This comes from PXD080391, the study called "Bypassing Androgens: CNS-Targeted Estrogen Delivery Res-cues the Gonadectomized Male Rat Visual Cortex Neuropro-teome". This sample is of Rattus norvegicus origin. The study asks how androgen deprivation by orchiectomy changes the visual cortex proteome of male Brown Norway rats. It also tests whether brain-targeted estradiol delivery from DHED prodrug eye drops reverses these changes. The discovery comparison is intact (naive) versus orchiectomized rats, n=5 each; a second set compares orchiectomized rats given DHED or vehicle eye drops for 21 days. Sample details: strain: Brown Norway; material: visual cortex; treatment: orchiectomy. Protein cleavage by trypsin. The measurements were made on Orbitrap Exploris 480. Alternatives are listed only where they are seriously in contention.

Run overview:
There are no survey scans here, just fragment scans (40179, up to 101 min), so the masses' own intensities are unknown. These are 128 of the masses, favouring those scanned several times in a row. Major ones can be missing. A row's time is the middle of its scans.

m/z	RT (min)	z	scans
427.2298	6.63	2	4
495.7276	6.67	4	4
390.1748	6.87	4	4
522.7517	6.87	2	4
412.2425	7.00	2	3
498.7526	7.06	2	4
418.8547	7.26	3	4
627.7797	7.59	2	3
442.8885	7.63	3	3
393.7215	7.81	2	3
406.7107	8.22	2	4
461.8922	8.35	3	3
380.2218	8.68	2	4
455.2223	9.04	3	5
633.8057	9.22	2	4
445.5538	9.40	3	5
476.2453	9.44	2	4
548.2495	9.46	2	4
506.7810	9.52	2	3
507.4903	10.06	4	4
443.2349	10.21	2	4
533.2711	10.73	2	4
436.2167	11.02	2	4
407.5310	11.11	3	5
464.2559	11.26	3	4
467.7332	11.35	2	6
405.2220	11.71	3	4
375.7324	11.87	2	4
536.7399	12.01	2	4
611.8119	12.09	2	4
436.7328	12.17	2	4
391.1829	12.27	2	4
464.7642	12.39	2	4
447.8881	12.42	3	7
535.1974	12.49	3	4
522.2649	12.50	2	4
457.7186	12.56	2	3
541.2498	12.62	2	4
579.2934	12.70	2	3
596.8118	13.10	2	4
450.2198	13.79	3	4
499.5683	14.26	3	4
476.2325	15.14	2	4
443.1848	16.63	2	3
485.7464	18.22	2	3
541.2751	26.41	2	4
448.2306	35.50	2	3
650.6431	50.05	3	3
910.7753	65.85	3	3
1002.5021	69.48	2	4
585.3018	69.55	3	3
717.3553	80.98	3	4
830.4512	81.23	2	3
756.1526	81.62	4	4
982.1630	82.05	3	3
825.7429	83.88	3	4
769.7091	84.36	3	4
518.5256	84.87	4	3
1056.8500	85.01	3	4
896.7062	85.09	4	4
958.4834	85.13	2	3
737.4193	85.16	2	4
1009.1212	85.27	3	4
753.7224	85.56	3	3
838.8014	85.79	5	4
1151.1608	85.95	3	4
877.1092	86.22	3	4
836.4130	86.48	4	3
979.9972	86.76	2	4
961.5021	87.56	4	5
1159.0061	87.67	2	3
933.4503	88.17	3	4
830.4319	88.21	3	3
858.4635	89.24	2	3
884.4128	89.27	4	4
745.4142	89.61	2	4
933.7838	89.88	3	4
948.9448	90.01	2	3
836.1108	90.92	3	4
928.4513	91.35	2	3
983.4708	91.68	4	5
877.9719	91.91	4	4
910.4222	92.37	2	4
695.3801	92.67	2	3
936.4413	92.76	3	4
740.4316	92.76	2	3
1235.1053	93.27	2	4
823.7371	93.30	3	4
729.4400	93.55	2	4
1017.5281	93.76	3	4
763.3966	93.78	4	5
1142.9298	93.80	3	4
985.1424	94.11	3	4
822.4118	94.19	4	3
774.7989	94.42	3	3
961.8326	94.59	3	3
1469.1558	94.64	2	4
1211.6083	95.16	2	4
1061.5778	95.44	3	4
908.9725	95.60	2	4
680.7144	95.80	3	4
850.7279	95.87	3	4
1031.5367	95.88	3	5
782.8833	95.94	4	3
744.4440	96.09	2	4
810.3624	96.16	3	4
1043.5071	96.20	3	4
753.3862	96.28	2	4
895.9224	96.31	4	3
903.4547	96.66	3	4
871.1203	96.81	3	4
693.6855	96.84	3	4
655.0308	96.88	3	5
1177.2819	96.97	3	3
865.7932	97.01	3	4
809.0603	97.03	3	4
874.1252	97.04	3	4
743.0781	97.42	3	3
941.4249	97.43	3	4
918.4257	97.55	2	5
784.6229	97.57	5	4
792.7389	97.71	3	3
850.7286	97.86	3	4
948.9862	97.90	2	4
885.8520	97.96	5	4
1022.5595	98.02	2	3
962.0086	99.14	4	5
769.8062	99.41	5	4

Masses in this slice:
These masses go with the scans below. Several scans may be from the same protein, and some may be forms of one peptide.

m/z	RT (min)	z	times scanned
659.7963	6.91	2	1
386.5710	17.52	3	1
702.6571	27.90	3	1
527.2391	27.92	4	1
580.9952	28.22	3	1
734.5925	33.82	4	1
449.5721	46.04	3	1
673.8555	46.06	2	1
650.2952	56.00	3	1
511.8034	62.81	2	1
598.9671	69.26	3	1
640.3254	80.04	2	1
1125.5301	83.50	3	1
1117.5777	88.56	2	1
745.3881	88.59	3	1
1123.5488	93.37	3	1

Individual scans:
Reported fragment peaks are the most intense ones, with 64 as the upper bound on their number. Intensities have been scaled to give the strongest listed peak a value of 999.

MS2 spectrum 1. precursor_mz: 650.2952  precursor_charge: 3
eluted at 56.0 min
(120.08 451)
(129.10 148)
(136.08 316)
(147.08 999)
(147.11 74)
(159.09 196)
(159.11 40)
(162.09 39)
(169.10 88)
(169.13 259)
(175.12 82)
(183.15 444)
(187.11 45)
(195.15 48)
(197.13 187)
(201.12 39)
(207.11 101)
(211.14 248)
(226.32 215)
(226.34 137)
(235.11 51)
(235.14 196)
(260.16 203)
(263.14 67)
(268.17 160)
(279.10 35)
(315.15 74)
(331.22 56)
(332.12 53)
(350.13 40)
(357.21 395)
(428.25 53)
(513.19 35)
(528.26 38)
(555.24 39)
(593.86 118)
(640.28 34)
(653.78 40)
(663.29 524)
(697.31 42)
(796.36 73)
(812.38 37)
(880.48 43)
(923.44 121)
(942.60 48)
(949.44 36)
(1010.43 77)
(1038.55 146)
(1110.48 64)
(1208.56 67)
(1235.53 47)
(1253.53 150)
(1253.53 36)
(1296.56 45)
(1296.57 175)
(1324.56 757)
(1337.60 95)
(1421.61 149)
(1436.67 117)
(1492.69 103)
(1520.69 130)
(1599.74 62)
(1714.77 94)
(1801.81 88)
Fragment ions:
  175.12 y1
  331.22 y2
  923.44 y7
  555.24 y9^2
  1208.56 y10
  1337.60 y11
  1436.67 y12
  1599.74 y13
  1714.77 y14
  1801.81 y15
  235.11 b2
  350.13 b3
  332.12 b3-H2O
  207.11 a2
  120.08 immonium F
  136.08 immonium Y
Sequences that fit:
- FSDYVEVADAQDYDRR 0.99

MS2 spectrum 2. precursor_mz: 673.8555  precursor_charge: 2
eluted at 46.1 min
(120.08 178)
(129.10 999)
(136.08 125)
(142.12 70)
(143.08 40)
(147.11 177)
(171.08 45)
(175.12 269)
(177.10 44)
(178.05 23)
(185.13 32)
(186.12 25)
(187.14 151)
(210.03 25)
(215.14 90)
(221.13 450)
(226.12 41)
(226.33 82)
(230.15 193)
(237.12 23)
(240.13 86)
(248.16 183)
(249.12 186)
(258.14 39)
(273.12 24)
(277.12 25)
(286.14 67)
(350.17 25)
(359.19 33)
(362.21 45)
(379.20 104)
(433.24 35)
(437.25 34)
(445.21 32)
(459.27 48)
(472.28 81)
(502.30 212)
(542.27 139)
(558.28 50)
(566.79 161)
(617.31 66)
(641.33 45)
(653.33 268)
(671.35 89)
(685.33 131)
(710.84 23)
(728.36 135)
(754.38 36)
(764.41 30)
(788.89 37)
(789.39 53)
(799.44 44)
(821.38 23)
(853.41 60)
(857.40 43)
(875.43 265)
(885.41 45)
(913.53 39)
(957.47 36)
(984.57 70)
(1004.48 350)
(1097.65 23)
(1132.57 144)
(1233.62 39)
Fragment ions:
  147.11 y1
  248.16 y2
  379.20 y3
  542.27 y4
  641.33 y5
  728.36 y6
  875.43 y7
  1004.48 y8
  1132.57 y9
  566.79 y9^2
  1233.62 y10
  617.31 y10^2
  215.14 b2
  472.28 b4
  129.10 y1-H2O
  230.15 y2-H2O
  558.28 y9-NH3^2
  187.14 a2
  350.17 int SVY
  359.19 int TKE
  120.08 immonium F
  136.08 immonium Y
Sequences that fit:
- LTKEFSVYMTK 0.99

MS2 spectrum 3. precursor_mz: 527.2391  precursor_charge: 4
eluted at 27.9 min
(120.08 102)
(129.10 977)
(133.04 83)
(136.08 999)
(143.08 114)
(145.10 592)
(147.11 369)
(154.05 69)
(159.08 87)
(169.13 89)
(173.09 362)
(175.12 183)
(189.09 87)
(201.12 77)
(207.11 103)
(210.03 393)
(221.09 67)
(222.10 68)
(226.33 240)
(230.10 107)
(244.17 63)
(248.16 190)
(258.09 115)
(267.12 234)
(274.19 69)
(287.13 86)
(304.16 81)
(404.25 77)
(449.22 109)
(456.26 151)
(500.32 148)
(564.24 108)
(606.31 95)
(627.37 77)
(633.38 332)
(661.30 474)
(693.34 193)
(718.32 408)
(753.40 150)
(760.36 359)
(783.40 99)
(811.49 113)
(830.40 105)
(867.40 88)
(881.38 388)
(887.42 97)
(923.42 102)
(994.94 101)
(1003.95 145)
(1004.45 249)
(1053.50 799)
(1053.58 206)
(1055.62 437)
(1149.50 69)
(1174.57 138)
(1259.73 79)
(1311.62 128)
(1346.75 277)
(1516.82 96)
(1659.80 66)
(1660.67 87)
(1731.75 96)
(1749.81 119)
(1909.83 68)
Fragment ions:
  147.11 y1
  248.16 y2
  404.25 y4
  606.31 y6
  693.34 y7
  830.40 y8
  1174.57 y12
  1311.62 y13
  1749.81 y17
  1909.83 y18
  1003.95 y19^2
  129.10 y1-H2O
  994.94 y19-H2O^2
  169.13 a2
  133.04 immonium C(cam)
  136.08 immonium Y
  1004.45 y19^2 iso1
Sequences that fit:
- VPC[Carbamidomethyl]STSYHSSGLHSSDGVTK 0.90

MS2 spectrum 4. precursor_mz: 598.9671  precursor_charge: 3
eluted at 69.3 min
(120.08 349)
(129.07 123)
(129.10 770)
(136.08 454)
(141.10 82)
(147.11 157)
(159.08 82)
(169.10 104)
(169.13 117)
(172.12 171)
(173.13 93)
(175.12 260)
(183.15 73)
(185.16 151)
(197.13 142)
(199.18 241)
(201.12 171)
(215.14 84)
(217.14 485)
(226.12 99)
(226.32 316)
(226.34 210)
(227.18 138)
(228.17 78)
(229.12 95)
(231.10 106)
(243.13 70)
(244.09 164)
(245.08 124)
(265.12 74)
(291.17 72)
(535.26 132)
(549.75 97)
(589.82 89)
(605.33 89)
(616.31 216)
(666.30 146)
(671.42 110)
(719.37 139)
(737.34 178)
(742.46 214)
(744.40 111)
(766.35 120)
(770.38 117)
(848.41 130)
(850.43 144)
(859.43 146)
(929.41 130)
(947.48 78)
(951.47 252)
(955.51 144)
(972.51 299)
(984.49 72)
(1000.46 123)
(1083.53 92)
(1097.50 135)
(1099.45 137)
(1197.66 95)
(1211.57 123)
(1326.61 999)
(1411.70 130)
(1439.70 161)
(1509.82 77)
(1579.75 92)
Fragment ions:
  175.12 y1
  535.26 y4
  666.30 y5
  737.34 y6
  850.43 y7
  951.47 y8
  217.14 a2
Sequences that fit:
- MIDELNKTLAMTMQR 0.90

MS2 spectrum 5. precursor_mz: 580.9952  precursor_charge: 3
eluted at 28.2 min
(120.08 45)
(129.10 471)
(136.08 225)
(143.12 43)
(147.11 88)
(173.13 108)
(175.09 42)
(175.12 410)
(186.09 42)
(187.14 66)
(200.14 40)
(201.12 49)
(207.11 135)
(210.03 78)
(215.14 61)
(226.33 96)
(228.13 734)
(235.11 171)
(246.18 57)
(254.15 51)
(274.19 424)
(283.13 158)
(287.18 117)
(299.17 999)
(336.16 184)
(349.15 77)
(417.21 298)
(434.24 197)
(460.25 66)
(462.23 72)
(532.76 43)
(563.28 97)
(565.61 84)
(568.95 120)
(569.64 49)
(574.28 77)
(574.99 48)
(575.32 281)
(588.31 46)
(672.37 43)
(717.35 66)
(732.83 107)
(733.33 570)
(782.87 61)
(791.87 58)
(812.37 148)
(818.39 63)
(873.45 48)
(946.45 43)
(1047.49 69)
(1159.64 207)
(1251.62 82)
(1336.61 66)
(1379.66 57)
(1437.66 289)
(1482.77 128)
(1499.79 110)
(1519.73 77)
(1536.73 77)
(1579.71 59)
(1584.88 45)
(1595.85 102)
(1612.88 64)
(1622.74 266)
Fragment ions:
  175.12 y1
  287.18 y4^2
  1499.79 y12
  1612.88 y13
  1482.77 y12-NH3
  1595.85 y13-NH3
  574.99 precursor-H2O^3
  575.32 precursor-NH3^3
Sequences that fit:
- KLSQRPTVEELRER 0.90

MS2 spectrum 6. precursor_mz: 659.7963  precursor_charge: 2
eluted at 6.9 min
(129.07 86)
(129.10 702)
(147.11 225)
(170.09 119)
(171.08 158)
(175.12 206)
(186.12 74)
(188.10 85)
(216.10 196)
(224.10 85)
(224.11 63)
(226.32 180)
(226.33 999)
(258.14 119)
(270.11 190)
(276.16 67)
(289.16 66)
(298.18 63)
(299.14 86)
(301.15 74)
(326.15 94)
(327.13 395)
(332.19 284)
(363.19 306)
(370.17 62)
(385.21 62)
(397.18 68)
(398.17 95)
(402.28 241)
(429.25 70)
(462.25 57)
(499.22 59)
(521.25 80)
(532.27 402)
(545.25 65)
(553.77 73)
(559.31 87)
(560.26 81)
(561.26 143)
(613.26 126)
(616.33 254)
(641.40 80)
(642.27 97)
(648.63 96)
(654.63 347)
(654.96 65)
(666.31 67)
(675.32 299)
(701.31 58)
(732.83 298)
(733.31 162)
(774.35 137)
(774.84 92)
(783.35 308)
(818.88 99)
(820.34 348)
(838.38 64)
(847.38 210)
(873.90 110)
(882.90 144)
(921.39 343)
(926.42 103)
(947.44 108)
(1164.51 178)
Fragment ions:
  175.12 y1
  947.44 y7
  216.10 a2
Sequences that fit:
- NEQEEQEEKR 0.60

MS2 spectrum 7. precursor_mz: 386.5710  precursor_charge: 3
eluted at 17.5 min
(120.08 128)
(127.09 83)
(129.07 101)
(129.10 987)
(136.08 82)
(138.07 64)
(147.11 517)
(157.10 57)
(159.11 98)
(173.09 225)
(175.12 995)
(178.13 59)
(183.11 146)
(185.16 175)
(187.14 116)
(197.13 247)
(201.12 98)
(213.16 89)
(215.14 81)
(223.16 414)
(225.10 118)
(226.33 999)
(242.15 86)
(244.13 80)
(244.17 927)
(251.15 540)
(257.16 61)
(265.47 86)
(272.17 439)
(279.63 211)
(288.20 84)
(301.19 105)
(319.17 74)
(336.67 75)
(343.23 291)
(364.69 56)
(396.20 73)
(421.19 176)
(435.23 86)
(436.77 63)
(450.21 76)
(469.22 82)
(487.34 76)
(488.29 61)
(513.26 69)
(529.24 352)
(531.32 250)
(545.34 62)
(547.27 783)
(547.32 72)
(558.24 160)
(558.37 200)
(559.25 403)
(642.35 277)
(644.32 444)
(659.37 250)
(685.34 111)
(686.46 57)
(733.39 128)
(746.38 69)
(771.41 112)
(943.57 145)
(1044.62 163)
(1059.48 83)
Fragment ions:
  147.11 y1
  487.34 y4
  558.37 y5
  686.46 y6
  436.77 y8^2
  943.57 y9
  1044.62 y10
  215.14 b2
  129.10 y1-H2O
  197.13 b2-H2O
  187.14 a2
Sequences that fit:
- LTAADKAAIRK 0.90
Looks chimeric with: AGPPMGSR, 2+, precursor 386.69. Ions: b2 129.07, y1 175.12, y3 319.17, y4 450.21, y5 547.27, y6 644.32

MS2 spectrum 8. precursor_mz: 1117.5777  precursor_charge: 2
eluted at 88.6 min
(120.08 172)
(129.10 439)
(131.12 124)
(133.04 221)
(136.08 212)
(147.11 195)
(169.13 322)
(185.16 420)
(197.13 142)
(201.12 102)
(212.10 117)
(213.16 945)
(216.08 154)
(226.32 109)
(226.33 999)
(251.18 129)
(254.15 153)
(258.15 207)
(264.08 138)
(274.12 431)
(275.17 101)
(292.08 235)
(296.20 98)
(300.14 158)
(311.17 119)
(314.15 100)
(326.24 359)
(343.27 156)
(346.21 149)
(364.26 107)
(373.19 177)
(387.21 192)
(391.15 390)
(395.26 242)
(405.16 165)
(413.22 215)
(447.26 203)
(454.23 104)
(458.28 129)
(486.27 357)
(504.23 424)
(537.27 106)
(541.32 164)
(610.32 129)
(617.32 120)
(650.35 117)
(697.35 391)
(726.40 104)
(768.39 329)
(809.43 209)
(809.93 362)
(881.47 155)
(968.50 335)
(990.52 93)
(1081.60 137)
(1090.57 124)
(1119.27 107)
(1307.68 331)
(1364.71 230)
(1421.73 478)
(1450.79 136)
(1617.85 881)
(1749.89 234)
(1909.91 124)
Fragment ions:
  147.11 y1
  275.17 y2
  346.21 y3
  447.26 y4
  610.32 y5
  697.35 y6
  768.39 y7
  881.47 y8
  968.50 y9
  1081.60 y10
  1307.68 y12
  1364.71 y13
  1421.73 y14
  1617.85 y16
  809.43 y16^2
  213.16 b2
  326.24 b3
  486.27 b4
  617.32 b5
  129.10 y1-H2O
  258.15 y2-NH3
  185.16 a2
  458.28 a4
  169.13 int PV-CO
  197.13 int PV
  201.12 int LS
  212.10 int GGP
  254.15 int PVG
  264.08 int C[Carbamidomethyl]M-CO
  274.12 int IC[Carbamidomethyl]
  292.08 int C[Carbamidomethyl]M
  311.17 int PVGG
  387.21 int LIC[Carbamidomethyl]
  405.16 int IC[Carbamidomethyl]M
  537.27 int PVGGPE
  133.04 immonium C(cam)
  136.08 immonium Y
  809.93 y16^2 iso1
Sequences that fit:
- VLIC[Carbamidomethyl]MPVGGPELSLASYTAQK 0.99

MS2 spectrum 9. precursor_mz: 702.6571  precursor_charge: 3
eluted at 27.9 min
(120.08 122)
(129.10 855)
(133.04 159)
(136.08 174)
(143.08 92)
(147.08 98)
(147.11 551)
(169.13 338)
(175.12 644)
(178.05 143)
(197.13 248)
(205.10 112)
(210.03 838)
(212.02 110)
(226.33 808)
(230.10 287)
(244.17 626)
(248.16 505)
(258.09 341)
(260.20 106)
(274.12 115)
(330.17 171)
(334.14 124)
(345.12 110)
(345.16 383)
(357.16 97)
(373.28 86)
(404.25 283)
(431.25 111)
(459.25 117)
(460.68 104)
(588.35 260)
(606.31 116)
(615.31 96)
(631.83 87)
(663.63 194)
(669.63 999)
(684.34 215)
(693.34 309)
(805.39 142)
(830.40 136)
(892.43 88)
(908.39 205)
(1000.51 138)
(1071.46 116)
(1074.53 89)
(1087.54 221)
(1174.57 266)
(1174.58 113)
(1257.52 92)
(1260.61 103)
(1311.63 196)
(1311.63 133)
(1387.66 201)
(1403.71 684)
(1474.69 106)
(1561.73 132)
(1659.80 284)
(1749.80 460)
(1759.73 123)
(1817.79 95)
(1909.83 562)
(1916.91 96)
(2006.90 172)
Same neutral mass as scan 3, in a different charge state and at about the same time. The peaks in common include that scan's y4, y6, y7, y8, y12, y13, y17 and y18.
Fragment ions:
  147.11 y1
  248.16 y2
  404.25 y4
  606.31 y6
  693.34 y7
  830.40 y8
  1000.51 y10
  1087.54 y11
  1174.57 y12
  1311.63 y13
  1474.69 y14
  1561.73 y15
  1749.80 y17
  1909.83 y18
  2006.90 y19
  669.63 y19^3
  197.13 b2
  357.16 b3
  1759.73 b17
  129.10 y1-H2O
  169.13 a2
  345.12 int PC[Carbamidomethyl]S
  133.04 immonium C(cam)
  136.08 immonium Y
Sequences that fit:
- VPC[Carbamidomethyl]STSYHSSGLHSSDGVTK 0.99

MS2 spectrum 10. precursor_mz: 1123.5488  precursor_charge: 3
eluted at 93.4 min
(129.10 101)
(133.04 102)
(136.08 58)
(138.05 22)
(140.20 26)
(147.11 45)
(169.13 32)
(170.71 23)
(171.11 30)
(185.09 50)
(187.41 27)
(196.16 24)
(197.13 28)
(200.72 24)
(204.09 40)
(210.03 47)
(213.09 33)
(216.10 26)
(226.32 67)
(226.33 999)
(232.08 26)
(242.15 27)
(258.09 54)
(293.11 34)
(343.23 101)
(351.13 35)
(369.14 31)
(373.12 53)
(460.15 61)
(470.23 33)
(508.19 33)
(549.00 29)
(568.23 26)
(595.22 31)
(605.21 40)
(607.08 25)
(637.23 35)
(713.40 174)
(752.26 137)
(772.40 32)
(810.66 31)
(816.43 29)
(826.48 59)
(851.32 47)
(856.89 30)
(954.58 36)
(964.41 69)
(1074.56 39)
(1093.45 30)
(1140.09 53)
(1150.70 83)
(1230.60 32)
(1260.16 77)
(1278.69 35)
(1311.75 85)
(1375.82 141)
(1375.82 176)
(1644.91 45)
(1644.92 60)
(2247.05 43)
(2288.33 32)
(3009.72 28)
Fragment ions:
  147.11 y1
  343.23 y3
  713.40 y6
  826.48 y7
  954.58 y8
  1150.70 y10
  1375.82 y13
  1644.92 y16
  213.09 b2
  373.12 b3
  460.15 b4
  752.26 b6
  851.32 b7
  964.41 b8
  129.10 y1-H2O
  605.21 b5-H2O
  185.09 a2
  508.19 int PC[Carbamidomethyl]SY
  637.23 int PC[Carbamidomethyl]SYE
  133.04 immonium C(cam)
  136.08 immonium Y
Sequences that fit:
- DPC[Carbamidomethyl]SYEVLQASDIMDGPDPGAPVKLPC[Carbamidomethyl]LPVK 0.90

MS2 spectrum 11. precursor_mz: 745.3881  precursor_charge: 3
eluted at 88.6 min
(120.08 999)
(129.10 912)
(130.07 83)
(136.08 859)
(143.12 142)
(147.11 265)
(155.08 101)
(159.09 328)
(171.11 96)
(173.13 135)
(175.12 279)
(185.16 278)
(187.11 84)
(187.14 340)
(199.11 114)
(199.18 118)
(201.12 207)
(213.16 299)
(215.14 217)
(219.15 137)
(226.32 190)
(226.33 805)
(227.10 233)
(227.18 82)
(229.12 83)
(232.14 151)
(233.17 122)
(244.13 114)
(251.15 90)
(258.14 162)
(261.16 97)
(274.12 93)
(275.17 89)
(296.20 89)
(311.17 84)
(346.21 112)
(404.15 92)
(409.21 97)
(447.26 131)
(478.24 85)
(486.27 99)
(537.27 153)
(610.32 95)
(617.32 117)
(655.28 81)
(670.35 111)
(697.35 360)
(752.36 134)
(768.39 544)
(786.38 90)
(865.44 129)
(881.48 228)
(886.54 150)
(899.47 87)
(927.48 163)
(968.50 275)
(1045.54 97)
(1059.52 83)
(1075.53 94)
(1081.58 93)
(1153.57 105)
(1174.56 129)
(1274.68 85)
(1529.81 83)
Same neutral mass as scan 8, in a different charge state and at about the same time. The peaks in common include scan 8's y2, y3, y4, y5, y6, y7, y8 and y9.
Fragment ions:
  147.11 y1
  275.17 y2
  346.21 y3
  447.26 y4
  610.32 y5
  697.35 y6
  768.39 y7
  881.48 y8
  968.50 y9
  213.16 b2
  486.27 b4
  617.32 b5
  927.48 b9
  1153.57 b11
  129.10 y1-H2O
  258.14 y2-NH3
  185.16 a2
  311.17 int PVGG
  537.27 int PVGGPE
  136.08 immonium Y
Sequences that fit:
- VLIC[Carbamidomethyl]MPVGGPELSLASYTAQK 0.99

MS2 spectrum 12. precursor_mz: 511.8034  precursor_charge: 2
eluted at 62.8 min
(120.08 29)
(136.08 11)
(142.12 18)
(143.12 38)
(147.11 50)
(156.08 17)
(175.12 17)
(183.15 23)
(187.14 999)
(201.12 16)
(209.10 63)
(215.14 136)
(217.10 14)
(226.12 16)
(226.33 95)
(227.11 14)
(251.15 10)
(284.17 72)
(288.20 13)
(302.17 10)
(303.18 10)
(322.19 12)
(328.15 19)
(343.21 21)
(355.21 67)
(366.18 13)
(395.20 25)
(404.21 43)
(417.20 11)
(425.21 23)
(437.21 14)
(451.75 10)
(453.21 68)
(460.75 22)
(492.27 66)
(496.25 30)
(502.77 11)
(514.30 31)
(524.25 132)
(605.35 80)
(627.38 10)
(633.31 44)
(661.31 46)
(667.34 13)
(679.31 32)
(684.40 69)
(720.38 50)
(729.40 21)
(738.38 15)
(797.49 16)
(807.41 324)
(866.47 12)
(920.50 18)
Fragment ions:
  175.12 y1
  288.20 y2
  514.30 y4
  627.38 y5
  684.40 y6
  797.49 y7
  226.12 b3
Sequences that fit:
- AGPLGLPEIR 0.90

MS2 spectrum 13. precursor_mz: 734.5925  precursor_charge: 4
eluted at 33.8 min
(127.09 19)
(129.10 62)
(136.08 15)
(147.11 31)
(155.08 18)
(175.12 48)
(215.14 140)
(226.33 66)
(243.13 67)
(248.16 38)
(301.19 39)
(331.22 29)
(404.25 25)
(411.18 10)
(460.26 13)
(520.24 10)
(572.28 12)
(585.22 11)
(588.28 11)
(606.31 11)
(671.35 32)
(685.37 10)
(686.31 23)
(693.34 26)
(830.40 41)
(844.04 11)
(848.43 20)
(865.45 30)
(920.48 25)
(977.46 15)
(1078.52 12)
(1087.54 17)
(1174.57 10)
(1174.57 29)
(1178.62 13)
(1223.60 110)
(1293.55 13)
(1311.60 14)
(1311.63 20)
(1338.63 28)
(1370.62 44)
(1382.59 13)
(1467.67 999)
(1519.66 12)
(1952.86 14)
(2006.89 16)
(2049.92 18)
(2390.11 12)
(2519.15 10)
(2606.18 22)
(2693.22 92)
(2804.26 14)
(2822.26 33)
Relative to scan 9, this peptide measures about 829.39 Da heavier. Shared peaks include that scan's y2, y4, y6, y7, y11, y12, y13 and y19.
Fragment ions:
  147.11 y1
  248.16 y2
  404.25 y4
  606.31 y6
  693.34 y7
  1087.54 y11
  1174.57 y12
  1311.63 y13
  2006.89 y19
  2390.11 y22
  2519.15 y23
  2606.18 y24
  2693.22 y25
  2822.26 y26
  243.13 b2
  830.40 b7
  129.10 y1-H2O
  2804.26 y26-H2O
  215.14 a2
  136.08 immonium Y
Sequences that fit:
- LESSEQRVPC[Carbamidomethyl]STSYHSSGLHSSDGVTK 0.99

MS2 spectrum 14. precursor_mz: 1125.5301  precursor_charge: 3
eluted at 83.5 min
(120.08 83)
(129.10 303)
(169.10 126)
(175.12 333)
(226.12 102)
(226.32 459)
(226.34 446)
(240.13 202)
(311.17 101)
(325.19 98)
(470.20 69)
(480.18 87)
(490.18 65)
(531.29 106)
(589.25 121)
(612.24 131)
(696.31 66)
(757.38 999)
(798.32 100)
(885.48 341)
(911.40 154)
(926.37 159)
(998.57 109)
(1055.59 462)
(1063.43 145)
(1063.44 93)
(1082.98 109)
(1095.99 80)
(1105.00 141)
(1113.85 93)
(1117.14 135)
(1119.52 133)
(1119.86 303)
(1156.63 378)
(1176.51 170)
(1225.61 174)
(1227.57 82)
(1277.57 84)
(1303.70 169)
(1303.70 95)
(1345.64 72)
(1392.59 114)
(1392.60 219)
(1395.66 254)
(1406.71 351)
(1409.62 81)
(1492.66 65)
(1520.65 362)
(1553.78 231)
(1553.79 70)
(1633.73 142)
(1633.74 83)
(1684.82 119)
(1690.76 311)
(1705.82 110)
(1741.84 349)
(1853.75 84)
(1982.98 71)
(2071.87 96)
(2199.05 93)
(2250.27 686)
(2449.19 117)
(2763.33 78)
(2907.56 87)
Fragment ions:
  175.12 y1
  531.29 y4
  757.38 y6
  885.48 y7
  998.57 y8
  1055.59 y9
  1156.63 y10
  1303.70 y11
  1406.71 y12
  1553.78 y13
  1684.82 y14
  1741.84 y15
  1982.98 y17
  2199.05 y19
  2449.19 y21
  2763.33 y23
  612.24 b6
  798.32 b7
  926.37 b8
  1063.43 b9
  1176.51 b10
  1277.57 b11
  1392.59 b12
  1520.65 b13
  1633.73 b14
  1690.76 b15
  911.40 b16^2
  2071.87 b18
  480.18 b5-H2O
  1492.66 a13
  1119.52 precursor-H2O^3
  1119.86 precursor-NH3^3
  120.08 immonium F
Sequences that fit:
- EGSSHNWQHITDQIGMFCFTGLKPEQVER 0.99

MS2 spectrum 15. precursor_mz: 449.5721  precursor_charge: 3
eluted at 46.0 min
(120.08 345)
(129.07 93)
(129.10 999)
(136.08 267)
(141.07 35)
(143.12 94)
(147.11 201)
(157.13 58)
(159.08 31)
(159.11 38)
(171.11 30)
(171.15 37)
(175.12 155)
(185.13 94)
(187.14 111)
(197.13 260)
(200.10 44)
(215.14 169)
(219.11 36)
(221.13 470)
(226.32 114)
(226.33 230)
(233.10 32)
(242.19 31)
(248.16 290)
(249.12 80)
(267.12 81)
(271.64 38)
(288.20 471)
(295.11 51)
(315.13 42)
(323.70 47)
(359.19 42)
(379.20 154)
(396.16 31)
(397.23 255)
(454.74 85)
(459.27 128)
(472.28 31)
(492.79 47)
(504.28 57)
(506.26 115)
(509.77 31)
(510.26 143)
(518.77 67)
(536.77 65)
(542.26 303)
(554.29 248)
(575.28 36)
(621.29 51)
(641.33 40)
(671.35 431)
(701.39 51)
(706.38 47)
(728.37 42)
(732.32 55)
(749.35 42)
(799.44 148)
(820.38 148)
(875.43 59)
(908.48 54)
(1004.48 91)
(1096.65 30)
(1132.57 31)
Same neutral mass as scan 2, at another charge and at about the same time. The peaks in common include that scan's y2, y3, y4, y5, y6, y7, y8 and y9.
Fragment ions:
  147.11 y1
  248.16 y2
  379.20 y3
  542.26 y4
  271.64 y4^2
  641.33 y5
  728.37 y6
  875.43 y7
  1004.48 y8
  1132.57 y9
  215.14 b2
  472.28 b4
  706.38 b6
  129.10 y1-H2O
  197.13 b2-H2O
  187.14 a2
  359.19 int TKE
  396.16 int YMT
  506.26 int TKEF
  120.08 immonium F
  136.08 immonium Y
Sequences that fit:
- LTKEFSVYMTK 0.99

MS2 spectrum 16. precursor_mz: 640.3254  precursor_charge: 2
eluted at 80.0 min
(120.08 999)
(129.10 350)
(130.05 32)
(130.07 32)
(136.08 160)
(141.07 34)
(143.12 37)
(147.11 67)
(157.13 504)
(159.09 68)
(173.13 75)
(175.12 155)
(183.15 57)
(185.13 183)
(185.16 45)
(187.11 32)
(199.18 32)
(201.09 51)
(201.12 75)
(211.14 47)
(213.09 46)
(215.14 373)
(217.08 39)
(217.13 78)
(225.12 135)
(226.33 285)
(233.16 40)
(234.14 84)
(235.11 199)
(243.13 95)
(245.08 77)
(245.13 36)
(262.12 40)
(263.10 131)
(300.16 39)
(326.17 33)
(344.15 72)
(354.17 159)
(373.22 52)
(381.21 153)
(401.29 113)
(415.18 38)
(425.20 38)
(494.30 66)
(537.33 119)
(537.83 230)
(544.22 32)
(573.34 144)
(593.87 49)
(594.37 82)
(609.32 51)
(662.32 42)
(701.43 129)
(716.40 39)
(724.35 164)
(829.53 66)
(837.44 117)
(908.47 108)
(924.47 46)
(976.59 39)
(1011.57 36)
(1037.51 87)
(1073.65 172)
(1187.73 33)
Fragment ions:
  147.11 y1
  234.14 y2
  381.21 y3
  494.30 y4
  609.32 y5
  724.35 y6
  837.44 y7
  908.47 y8
  1037.51 y9
  243.13 b2
  129.10 y1-H2O
  225.12 b2-H2O
  354.17 b3-H2O
  425.20 b4-H2O
  215.14 a2
  300.16 int ALD
  344.15 int LDD
  415.18 int ALDD
  120.08 immonium F
Sequences that fit:
- ELEALDDIFSK 0.99
Looks chimeric with: ALFDFNGNDEEDLPFKKGDILR, 4+, precursor 639.07. Ions: y1 175.12, b2 185.13, y3 401.29, y5 573.34, y6 701.43, y7 829.53, y8 976.59, y9 1073.65

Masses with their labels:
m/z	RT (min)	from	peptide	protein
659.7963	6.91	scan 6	NEQEEQEEKR (uncertain)	Phactr1, if the peptide is right
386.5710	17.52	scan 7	LTAADKAAIRK	Phactr1
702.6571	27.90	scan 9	VPC[Carbamidomethyl]STSYHSSGLHSSDGVTK	Phactr1
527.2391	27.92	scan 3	VPC[Carbamidomethyl]STSYHSSGLHSSDGVTK	Phactr1
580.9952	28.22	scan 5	KLSQRPTVEELRER	Phactr1
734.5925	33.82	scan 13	LESSEQRVPC[Carbamidomethyl]STSYHSSGLHSSDGVTK	Phactr1
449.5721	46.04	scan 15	LTKEFSVYMTK	Got2
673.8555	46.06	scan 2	LTKEFSVYMTK	Got2
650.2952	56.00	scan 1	FSDYVEVADAQDYDRR	Phactr1
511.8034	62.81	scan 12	AGPLGLPEIR	Phactr1
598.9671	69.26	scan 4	MIDELNKTLAMTMQR	Phactr1
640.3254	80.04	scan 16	ELEALDDIFSK	Nenf
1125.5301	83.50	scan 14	EGSSHNWQHITDQIGMFCFTGLKPEQVER	Got2
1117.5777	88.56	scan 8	VLIC[Carbamidomethyl]MPVGGPELSLASYTAQK	a variant or close relative of Phactr1
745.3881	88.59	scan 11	VLIC[Carbamidomethyl]MPVGGPELSLASYTAQK	a variant or close relative of Phactr1
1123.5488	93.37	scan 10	DPC[Carbamidomethyl]SYEVLQASDIMDGPDPGAPVKLPC[Carbamidomethyl]LPVK	Phactr1

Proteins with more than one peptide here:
- Scans 1, 3, 4, 5, 7, 8, 9, 10, 11, 12 and 13: 9 peptides of Phosphatase and actin regulator 1 (Phactr1, P62024) or of its close relatives. Scan 6 may belong here too.
- Scans 2, 14 and 15: 2 peptides of Aspartate aminotransferase, mitochondrial (Got2, P00507). These scans cover residues 365-404 of its 430 residues.